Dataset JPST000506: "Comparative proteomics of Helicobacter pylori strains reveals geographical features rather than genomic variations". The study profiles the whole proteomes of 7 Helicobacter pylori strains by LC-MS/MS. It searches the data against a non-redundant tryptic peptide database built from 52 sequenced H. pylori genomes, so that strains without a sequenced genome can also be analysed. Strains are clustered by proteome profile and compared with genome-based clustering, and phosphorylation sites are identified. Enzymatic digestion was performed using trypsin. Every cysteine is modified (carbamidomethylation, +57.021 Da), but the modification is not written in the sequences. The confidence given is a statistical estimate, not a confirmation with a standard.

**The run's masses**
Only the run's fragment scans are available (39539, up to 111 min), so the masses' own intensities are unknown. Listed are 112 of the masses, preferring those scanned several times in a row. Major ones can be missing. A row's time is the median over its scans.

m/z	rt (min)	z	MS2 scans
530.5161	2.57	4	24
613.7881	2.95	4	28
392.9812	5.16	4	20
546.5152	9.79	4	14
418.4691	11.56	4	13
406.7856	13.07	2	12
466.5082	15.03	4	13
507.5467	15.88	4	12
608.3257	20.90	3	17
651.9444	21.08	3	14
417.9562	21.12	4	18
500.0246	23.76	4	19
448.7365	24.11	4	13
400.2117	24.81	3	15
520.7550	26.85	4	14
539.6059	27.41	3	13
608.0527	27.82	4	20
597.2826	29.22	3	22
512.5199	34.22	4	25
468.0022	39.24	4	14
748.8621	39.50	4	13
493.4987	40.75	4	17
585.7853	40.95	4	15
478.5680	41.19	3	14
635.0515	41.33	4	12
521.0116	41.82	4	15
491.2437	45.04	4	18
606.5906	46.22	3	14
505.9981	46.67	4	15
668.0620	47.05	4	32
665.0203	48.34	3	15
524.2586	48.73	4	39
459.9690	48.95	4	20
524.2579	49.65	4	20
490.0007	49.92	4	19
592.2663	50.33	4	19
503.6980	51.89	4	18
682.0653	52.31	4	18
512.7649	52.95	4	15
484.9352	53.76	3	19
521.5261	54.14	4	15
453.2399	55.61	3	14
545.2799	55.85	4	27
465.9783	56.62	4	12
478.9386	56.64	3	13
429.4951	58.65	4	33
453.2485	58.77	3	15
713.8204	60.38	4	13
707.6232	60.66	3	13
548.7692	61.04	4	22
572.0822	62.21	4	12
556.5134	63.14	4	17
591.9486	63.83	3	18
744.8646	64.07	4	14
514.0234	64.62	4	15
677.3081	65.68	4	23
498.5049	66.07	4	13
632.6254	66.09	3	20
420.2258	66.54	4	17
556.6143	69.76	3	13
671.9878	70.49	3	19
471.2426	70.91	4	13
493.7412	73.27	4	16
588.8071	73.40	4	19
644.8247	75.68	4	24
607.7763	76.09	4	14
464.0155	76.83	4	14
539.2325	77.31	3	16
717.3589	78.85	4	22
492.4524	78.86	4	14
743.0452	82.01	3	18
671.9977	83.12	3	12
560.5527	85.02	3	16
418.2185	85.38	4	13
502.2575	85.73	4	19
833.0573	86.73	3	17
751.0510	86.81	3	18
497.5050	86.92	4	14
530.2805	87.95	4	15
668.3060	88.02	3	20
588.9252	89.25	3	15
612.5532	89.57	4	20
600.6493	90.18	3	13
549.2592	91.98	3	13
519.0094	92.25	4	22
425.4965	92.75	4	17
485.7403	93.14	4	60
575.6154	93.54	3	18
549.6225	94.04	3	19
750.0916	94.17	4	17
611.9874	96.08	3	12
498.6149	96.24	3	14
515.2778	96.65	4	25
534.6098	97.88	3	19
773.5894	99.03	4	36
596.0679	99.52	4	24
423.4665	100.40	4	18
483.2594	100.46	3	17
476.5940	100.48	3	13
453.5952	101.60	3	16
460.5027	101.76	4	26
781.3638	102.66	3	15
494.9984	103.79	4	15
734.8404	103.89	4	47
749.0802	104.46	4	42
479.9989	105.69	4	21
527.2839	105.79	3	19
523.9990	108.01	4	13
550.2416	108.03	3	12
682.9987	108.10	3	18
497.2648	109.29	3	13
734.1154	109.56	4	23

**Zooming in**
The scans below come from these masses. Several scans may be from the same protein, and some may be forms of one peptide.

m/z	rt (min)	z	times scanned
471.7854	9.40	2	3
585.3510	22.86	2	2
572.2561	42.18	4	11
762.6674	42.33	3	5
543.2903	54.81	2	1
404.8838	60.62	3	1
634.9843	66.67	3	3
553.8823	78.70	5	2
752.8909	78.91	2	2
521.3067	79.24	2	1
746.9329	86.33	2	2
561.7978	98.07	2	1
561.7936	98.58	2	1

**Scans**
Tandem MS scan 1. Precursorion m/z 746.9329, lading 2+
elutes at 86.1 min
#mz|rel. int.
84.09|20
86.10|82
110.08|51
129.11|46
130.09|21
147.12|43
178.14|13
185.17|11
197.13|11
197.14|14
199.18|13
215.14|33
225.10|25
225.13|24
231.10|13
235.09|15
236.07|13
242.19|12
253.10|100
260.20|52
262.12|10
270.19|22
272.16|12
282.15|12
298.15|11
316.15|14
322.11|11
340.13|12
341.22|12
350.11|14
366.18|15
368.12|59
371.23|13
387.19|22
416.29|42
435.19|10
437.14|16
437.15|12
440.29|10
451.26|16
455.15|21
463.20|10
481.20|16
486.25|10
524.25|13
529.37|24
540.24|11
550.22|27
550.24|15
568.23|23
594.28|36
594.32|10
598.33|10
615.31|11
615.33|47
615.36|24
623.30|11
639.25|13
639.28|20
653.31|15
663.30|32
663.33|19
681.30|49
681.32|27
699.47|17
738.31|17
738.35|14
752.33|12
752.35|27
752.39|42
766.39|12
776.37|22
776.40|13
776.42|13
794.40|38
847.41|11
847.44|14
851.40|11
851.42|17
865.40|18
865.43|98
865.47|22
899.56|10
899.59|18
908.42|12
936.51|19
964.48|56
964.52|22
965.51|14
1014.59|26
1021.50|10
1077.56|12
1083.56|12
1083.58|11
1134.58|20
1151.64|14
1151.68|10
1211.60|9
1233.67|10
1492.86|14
Suggested sequence: ILDHDSIAVIGVIK 99%
From: Large ribosomal subunit protein bL25 (rplY, P56078)
Matched peaks: 130.09 (y1-NH3) | 147.12 (y1) | 199.18 (a2) | 260.20 (y2) | 272.16 (internal-SIA) | 316.15 (internal-DSI) | 322.11 (internal-HDS-H2O) | 340.13 (internal-HDS) | 341.22 (internal-AVIG) | 366.18 (internal-LDH) | 371.23 (internal-SIAV) | 416.29 (y4) | 455.15 (internal-DHDS) | 481.20 (internal-LDHD) | 529.37 (y5) | 594.28 (b5) | 653.31 (a6) | 663.30 (b6-H2O) | 681.32 (b6) | 699.47 (y7) | 776.40 (b7-H2O) | 794.40 (b7) | 847.44 (b8-H2O) | 865.43 (b8) | 899.59 (y9) | 936.51 (a9) | 964.52 (b9) | 1014.59 (y10) | 1077.56 (b10) | 1134.58 (b11) | 1151.68 (y11) | 1233.67 (b12) | 1492.86 (p)

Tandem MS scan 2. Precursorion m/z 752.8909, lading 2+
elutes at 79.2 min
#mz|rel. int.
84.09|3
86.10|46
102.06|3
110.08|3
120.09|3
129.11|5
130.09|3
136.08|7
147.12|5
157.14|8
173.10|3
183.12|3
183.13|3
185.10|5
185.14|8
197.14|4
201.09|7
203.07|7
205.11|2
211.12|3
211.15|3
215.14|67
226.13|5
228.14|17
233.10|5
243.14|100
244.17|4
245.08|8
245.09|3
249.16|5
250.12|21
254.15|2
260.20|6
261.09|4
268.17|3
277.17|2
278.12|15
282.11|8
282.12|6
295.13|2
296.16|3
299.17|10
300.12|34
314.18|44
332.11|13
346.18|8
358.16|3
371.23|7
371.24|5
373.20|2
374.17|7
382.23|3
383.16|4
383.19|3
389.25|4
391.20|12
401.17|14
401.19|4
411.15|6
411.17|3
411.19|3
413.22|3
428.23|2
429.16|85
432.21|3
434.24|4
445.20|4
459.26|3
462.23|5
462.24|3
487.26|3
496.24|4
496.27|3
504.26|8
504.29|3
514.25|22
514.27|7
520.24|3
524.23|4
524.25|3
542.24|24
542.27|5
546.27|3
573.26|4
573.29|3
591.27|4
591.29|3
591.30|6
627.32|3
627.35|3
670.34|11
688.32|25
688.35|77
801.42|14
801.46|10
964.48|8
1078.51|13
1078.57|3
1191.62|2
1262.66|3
Suggested sequence: IEAINYLPSDEIK 99%
From: Transcription termination factor Rho (rho, Q9ZLS9)
Matched peaks: 147.12 (y1) | 215.14 (a2) | 243.14 (b2) | 260.20 (y2) | 282.11 (internal-PSD-H2O) | 296.16 (b3-H2O) | 299.17 (internal-AIN) | 300.12 (internal-PSD) | 314.18 (b3) | 332.11 (internal-SDE) | 358.16 (internal-DEI) | 371.23 (y3-H2O) | 389.25 (y3) | 391.20 (internal-INY) | 429.16 (internal-PSDE) | 462.23 (internal-AINY) | 487.26 (y4-NH3) | 504.26 (y4) | 504.29 (internal-INYL) | 524.25 (b5-NH3) | 542.24 (internal-PSDEI) | 573.29 (y5-H2O) | 591.30 (y5) | 670.34 (y6-H2O) | 688.35 (y6) | 801.42 (y7) | 964.48 (y8) | 1078.51 (y9) | 1191.62 (y10) | 1262.66 (y11)

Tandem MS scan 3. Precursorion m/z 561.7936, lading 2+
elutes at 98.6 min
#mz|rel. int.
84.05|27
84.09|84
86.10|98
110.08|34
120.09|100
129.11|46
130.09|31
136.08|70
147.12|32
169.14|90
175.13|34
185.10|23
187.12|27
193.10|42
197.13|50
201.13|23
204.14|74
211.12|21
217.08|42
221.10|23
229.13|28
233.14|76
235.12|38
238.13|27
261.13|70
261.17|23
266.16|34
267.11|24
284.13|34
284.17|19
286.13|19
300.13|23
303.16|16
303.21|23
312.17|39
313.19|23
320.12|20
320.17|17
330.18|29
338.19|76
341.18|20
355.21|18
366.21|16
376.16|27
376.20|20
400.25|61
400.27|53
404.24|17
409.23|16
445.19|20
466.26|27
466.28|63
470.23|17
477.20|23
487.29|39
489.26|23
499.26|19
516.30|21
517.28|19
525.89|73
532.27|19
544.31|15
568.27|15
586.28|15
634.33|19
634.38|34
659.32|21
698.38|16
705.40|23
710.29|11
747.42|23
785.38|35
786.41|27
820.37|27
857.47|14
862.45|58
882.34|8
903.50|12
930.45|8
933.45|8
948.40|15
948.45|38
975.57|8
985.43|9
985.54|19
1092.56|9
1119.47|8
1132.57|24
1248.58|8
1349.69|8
Suggested sequence: M(ox)LDLFSPVGK 90%
From: Transcription termination factor Rho (rho, Q9ZLS9)
Matched peaks: 187.12 (y2-NH3) | 197.13 (b2-CH4SO) | 233.14 (a2) | 261.13 (b2) | 303.21 (y3) | 376.16 (b3) | 400.25 (y4) | 487.29 (y5) | 489.26 (b4) | 634.38 (y6) | 747.42 (y7) | 820.37 (b7) | 862.45 (y8) | 975.57 (y9)

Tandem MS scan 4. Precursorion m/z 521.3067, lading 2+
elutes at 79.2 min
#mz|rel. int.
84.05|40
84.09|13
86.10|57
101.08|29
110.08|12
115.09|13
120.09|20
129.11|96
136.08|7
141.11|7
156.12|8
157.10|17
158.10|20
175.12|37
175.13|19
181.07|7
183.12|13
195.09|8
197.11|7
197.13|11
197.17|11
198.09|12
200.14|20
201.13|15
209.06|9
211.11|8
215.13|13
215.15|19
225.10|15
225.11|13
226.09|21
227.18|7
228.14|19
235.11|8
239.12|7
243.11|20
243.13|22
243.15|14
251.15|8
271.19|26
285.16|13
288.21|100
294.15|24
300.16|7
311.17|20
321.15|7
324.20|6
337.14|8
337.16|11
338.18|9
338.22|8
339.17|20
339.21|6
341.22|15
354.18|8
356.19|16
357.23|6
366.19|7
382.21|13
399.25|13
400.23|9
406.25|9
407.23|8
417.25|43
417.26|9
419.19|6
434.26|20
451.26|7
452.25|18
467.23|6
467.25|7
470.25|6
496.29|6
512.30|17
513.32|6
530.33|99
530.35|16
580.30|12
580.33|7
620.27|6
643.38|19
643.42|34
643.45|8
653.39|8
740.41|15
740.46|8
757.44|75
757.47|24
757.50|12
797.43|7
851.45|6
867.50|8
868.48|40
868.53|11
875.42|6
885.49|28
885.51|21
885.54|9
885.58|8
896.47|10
Suggested sequence: GVQNILELR 75%; alternatively GVQNLLELR 20%
From: Glucose-6-phosphate 1-dehydrogenase (zwf, Q9ZKB2)
Matched peaks (top candidate): 129.11 (a2) | 157.10 (b2) | 158.10 (y1-NH3) | 175.12 (y1) | 271.19 (y2-NH3) | 285.16 (b3) | 288.21 (y2) | 341.22 (internal-NIL) | 356.19 (internal-QNI) | 399.25 (y3-H2O) | 400.23 (y3-NH3) | 417.25 (y3) | 434.26 (y7-H2O++) | 512.30 (b5) | 513.32 (y4-NH3) | 530.33 (y4) | 643.42 (y5) | 740.41 (y6-NH3) | 757.47 (y6) | 867.50 (b8) | 868.48 (y7-NH3) | 885.51 (y7)

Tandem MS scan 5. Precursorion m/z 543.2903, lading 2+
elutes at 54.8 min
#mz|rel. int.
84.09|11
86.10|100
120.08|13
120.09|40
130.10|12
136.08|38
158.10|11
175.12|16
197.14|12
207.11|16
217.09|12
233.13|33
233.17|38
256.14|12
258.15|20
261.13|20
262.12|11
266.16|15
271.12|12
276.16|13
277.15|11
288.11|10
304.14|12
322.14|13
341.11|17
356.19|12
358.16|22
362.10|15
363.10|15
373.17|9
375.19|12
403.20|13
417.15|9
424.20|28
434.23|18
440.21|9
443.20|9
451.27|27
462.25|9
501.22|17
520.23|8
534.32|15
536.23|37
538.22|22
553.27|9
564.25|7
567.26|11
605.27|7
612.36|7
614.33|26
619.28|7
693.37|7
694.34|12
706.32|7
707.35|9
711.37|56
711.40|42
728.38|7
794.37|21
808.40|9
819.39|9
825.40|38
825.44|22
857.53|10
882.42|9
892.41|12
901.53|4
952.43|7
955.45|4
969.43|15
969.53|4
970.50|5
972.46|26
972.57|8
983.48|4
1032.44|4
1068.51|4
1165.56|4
Suggested sequence: IFNPYYIR 99%
From: Uncharacterized protein HP_0190 (HP_0190, P56117) (or a close relative)
Matched peaks: 120.08 (imm. F) | 158.10 (y1-NH3) | 175.12 (y1) | 233.17 (a2) | 356.19 (y5++) | 375.19 (b3) | 434.23 (y3-NH3) | 440.21 (internal-YYI) | 451.27 (y3) | 614.33 (y4) | 694.34 (y5-NH3) | 711.37 (y5) | 808.40 (y6-NH3) | 825.44 (y6) | 955.45 (y7-NH3) | 972.46 (y7)

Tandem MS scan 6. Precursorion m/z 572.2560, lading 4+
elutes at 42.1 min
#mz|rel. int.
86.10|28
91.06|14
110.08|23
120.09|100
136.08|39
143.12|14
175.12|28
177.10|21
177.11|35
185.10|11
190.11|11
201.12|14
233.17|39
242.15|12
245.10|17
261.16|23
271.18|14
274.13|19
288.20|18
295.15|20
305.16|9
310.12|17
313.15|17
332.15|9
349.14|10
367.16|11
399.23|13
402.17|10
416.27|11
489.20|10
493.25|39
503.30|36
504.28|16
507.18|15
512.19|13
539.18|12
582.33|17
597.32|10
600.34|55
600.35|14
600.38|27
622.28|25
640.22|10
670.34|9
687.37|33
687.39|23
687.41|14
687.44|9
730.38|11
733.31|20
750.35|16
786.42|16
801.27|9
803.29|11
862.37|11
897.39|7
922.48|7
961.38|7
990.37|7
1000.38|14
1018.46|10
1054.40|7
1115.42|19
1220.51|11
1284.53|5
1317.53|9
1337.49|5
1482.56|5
Suggested sequence: GFDGSFSDGHNDTYVSPSQIR 90%
From: Transcription termination factor Rho (rho, Q9ZLS9)
Matched peaks: 175.12 (y1) | 177.10 (a2) | 271.18 (y2-NH3) | 288.20 (y2) | 310.12 (internal-DGH) | 313.15 (internal-PSQ) | 399.23 (y3-NH3) | 416.27 (y3) | 503.30 (y4) | 582.33 (y5-H2O) | 600.34 (y5) | 670.34 (y6-NH3) | 687.39 (y6) | 786.42 (y7) | 1337.49 (b13) | 1482.56 (b14-H2O)

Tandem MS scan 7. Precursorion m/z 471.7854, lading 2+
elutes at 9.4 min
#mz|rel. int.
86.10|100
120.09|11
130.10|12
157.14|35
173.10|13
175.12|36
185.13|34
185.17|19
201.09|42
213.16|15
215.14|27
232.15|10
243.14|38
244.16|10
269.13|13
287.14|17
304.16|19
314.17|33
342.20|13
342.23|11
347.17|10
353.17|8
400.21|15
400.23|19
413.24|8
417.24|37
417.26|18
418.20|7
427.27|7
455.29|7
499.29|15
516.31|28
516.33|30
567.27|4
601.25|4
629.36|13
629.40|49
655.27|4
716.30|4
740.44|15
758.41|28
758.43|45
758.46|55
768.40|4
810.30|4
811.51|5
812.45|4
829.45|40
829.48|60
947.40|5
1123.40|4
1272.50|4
Suggested sequence: IAELVLER 99%
From: Transcription termination factor Rho (rho, Q9ZLS9)
Matched peaks: 157.14 (a2) | 173.10 (internal-AE-CO) | 175.12 (y1) | 185.13 (b2) | 201.09 (internal-AE) | 213.16 (internal-LV) | 215.14 (internal-EL-CO) | 243.14 (internal-EL) | 287.14 (y2-NH3) | 304.16 (y2) | 314.17 (b3) | 342.20 (internal-ELV) | 400.21 (y3-NH3) | 413.24 (internal-AELV) | 417.24 (y3) | 427.27 (b4) | 455.29 (internal-ELVL) | 499.29 (y4-NH3) | 516.31 (y4) | 629.40 (y5) | 740.44 (y6-H2O) | 758.43 (y6) | 812.45 (y7-NH3) | 829.48 (y7)

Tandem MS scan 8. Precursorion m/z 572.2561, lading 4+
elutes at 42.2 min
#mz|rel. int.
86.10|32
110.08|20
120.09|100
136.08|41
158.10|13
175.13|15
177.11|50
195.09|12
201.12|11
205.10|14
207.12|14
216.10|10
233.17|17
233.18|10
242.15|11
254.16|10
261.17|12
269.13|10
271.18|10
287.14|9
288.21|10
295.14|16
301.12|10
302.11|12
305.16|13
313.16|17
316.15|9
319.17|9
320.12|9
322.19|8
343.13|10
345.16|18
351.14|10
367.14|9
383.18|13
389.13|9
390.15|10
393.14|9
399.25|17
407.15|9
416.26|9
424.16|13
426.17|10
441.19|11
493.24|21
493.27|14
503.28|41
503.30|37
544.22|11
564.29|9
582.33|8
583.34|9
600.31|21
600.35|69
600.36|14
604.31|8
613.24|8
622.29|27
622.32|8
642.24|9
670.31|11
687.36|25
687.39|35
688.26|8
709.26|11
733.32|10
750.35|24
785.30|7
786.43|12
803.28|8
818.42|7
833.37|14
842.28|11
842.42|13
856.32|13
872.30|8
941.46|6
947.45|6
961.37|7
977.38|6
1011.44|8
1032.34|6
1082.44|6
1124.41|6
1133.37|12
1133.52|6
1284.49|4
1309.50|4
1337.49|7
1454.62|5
The same precursor as scan 6 and at about the same time. Recurring here: scan 6's b13, y2, y3, y4, y5, y6 and y7.
Suggested sequence: GFDGSFSDGHNDTYVSPSQIR 90%
From: Transcription termination factor Rho (rho, Q9ZLS9)
Matched peaks: 158.10 (y1-NH3) | 177.11 (a2) | 205.10 (b2) | 271.18 (y2-NH3) | 288.21 (y2) | 295.14 (internal-PSQ-H2O) | 302.11 (b3-H2O) | 313.16 (internal-PSQ) | 320.12 (b3) | 367.14 (internal-HND) | 407.15 (internal-FDGS) | 416.26 (y3) | 424.16 (internal-DGHN) | 503.30 (y4) | 582.33 (y5-H2O) | 583.34 (y5-NH3) | 600.35 (y5) | 687.39 (y6) | 786.43 (y7) | 1309.50 (a13) | 1337.49 (b13)

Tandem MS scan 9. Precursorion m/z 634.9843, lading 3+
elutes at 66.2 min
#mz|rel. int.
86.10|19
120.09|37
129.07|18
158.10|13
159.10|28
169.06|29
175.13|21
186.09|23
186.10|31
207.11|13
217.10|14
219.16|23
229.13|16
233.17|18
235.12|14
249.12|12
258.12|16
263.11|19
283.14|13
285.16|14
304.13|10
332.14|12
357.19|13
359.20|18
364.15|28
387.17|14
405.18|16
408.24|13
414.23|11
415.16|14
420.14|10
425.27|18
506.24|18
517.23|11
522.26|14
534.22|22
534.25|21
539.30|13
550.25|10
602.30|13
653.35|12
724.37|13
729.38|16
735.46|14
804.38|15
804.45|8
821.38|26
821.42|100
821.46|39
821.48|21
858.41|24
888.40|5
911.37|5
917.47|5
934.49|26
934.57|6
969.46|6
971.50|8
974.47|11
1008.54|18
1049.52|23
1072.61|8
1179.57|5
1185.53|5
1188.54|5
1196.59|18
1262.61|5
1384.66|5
Suggested sequence: GQVFSSTFDLPANNHIR 99%
From: Transcription termination factor Rho (rho, Q9ZLS9)
Matched peaks: 169.06 (b2-NH3) | 186.09 (b2) | 283.14 (internal-PAN) | 285.16 (b3) | 364.15 (internal-TFD) | 408.24 (y3-NH3) | 414.23 (b4-H2O) | 425.27 (y3) | 522.26 (y4-NH3) | 534.25 (internal-PANNH) | 539.30 (y4) | 653.35 (y5) | 724.37 (y6) | 804.38 (y7-NH3) | 821.42 (y7) | 917.47 (y8-NH3) | 934.49 (y8) | 969.46 (b9) | 1049.52 (y9) | 1179.57 (b11) | 1196.59 (y10) | 1384.66 (y12)

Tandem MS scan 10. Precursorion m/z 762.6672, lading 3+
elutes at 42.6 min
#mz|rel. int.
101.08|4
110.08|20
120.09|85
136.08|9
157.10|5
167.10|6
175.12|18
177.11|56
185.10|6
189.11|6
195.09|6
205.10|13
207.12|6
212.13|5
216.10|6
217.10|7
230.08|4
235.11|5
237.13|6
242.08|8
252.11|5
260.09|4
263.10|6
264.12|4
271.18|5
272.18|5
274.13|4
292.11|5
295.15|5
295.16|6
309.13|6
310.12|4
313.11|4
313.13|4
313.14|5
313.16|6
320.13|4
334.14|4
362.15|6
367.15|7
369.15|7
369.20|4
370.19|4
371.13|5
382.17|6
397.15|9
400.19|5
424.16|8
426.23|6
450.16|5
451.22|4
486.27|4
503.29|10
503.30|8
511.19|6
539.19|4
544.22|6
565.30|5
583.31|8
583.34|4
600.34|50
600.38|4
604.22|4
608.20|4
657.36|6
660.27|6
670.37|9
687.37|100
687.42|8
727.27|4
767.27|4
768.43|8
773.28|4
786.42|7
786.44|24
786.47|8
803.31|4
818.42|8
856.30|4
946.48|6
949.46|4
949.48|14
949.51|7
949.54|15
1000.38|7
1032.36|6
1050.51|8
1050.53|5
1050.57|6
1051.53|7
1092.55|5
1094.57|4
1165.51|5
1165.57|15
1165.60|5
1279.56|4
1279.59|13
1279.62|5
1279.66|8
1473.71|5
Same neutral mass as scan 6, in a different charge state and at about the same time. The peaks in common include that scan's y1, y4, y5, y6 and y7.
Suggested sequence: GFDGSFSDGHNDTYVSPSQIR 99%
From: Transcription termination factor Rho (rho, Q9ZLS9)
Matched peaks: 175.12 (y1) | 177.11 (a2) | 205.10 (b2) | 260.09 (internal-DGS) | 271.18 (y2-NH3) | 309.13 (internal-GHN) | 310.12 (internal-DGH) | 320.13 (b3) | 397.15 (internal-SDGH) | 424.16 (internal-DGHN) | 451.22 (internal-TYVS) | 486.27 (y4-NH3) | 503.29 (y4) | 583.31 (y10++) | 600.34 (y5) | 660.27 (b13-H2O++) | 670.37 (y6-NH3) | 687.37 (y6) | 768.43 (y7-H2O) | 786.44 (y7) | 949.51 (y8) | 1050.57 (y9) | 1165.60 (y10) | 1279.62 (y11) | 1473.71 (y13)

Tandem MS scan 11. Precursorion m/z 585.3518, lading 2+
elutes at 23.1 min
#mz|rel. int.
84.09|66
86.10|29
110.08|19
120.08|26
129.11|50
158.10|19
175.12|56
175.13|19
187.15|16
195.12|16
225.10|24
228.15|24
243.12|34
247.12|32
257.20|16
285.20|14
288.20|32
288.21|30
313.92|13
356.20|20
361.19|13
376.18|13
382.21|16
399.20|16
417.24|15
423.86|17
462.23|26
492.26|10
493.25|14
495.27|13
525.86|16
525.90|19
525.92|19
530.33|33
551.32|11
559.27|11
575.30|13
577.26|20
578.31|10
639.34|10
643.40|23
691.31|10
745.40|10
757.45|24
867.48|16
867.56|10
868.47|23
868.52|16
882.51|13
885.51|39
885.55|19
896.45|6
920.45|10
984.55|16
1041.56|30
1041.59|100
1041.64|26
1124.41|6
Suggested sequence: KGVQNILELR 75%; alternatively KGVQNLLELR 20%
From: Glucose-6-phosphate 1-dehydrogenase (zwf, Q9ZKB2)
Matched peaks (top candidate): 129.11 (imm. R) | 158.10 (y1-NH3) | 175.12 (y1) | 257.20 (a3) | 285.20 (b3) | 288.20 (y2) | 399.20 (internal-GVQN) | 417.24 (y3) | 530.33 (y4) | 643.40 (y5) | 757.45 (y6) | 867.48 (y7-H2O) | 868.47 (y7-NH3) | 882.51 (b8) | 885.51 (y7) | 984.55 (y8) | 1041.59 (y9)

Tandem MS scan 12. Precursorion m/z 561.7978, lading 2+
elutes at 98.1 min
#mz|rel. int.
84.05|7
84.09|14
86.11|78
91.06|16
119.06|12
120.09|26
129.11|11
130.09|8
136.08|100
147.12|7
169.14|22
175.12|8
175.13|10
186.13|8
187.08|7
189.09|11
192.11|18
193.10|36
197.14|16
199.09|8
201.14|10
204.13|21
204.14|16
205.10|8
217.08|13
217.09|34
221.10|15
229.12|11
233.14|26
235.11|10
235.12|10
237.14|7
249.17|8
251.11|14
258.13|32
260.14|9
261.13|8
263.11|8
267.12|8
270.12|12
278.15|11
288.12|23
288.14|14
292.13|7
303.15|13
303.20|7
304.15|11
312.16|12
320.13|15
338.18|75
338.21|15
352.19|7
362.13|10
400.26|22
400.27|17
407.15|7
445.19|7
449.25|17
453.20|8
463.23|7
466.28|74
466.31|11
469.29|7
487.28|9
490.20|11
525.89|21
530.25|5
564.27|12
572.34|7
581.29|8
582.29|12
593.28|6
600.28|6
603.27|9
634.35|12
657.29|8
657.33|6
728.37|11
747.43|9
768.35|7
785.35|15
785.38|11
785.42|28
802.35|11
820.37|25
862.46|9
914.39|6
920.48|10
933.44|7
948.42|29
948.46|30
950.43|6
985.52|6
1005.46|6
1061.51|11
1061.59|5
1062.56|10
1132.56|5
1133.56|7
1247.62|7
Same precursor as scan 3. The peaks in common include that scan's b2, y4, y5, y7 and y8.
Suggested sequence: M(ox)LDLFSPVGK 90%
From: Transcription termination factor Rho (rho, Q9ZLS9)
Matched peaks: 204.13 (y2) | 261.13 (b2) | 303.20 (y3) | 400.26 (y4) | 487.28 (y5) | 634.35 (y6) | 747.43 (y7) | 862.46 (y8)
Looks chimeric with: KIGYTDALYGFDYR, charge 3, m/z 561.28; its peaks: 175.12 (y1) | 338.18 (y2) | 453.20 (y3) | 657.29 (y5) | 820.37 (y6) | 933.44 (y7)

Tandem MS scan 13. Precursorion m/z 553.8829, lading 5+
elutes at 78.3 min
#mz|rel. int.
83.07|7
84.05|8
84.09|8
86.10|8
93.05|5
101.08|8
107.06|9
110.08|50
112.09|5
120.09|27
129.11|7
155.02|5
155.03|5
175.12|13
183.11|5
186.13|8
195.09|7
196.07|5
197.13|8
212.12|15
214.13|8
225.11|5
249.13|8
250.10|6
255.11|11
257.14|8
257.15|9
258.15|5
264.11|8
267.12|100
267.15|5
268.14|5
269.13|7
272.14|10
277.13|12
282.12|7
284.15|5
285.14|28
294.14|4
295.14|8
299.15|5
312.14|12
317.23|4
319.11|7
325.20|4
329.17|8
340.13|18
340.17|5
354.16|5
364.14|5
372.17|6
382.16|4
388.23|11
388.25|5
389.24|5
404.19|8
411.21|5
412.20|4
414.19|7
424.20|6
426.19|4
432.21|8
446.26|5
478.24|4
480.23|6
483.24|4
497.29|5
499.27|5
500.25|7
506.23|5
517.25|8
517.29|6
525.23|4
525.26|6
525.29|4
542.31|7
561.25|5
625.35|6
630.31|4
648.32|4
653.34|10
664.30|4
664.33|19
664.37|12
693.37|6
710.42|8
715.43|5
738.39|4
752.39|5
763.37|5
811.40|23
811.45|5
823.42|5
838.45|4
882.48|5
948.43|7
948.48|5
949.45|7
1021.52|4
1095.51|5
Suggested sequence: no reliable match

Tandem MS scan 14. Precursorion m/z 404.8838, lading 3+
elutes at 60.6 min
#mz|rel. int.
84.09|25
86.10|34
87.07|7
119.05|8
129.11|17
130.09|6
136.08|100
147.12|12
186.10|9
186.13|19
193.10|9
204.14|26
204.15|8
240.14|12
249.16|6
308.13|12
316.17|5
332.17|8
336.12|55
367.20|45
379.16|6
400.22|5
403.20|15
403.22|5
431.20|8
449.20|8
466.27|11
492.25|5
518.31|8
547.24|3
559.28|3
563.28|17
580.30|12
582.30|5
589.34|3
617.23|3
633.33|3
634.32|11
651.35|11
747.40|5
Suggested sequence: DGYLIANVYGK 99%
From: Large ribosomal subunit protein bL25 (rplY, P56078)
Matched peaks: 130.09 (y1-NH3) | 136.08 (imm. Y) | 186.13 (y2-H2O) | 204.14 (y2) | 308.13 (a3) | 336.12 (b3) | 367.20 (y3) | 431.20 (b4-H2O) | 449.20 (b4) | 466.27 (y4) | 563.28 (y5-NH3) | 580.30 (y5) | 633.33 (b6) | 634.32 (y6-NH3) | 651.35 (y6) | 747.40 (b7)

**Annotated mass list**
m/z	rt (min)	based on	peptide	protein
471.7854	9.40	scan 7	IAELVLER	rho
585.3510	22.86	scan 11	KGVQNILELR (I or L uncertain)	zwf
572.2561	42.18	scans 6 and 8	GFDGSFSDGHNDTYVSPSQIR	rho
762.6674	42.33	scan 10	GFDGSFSDGHNDTYVSPSQIR	rho
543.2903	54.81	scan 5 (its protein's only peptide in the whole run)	IFNPYYIR	HP_0190 (or a close relative) (rests on one peptide)
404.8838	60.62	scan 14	DGYLIANVYGK	rplY
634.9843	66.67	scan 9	GQVFSSTFDLPANNHIR	rho
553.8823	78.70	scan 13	unknown	-
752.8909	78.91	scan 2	IEAINYLPSDEIK	rho
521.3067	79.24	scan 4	GVQNILELR (I or L uncertain)	zwf
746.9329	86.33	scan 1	ILDHDSIAVIGVIK	rplY
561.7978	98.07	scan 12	M(ox)LDLFSPVGK	rho
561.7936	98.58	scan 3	M(ox)LDLFSPVGK	rho

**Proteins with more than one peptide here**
- Scans 1 and 14: 2 peptides of Large ribosomal subunit protein bL25 (rplY, P56078). These scans cover residues 21-31 and 163-176 of its 178 residues.
- Scans 2, 3, 6, 7, 8, 9, 10 and 12: 5 peptides of Transcription termination factor Rho (rho, Q9ZLS9). These scans cover residues 89-109, 138-150, 180-189 and 244-268 of its 438 residues.
- Scans 4 and 11: 2 peptides of Glucose-6-phosphate 1-dehydrogenase (zwf, Q9ZKB2). These scans cover residues 170-179 of its 425 residues.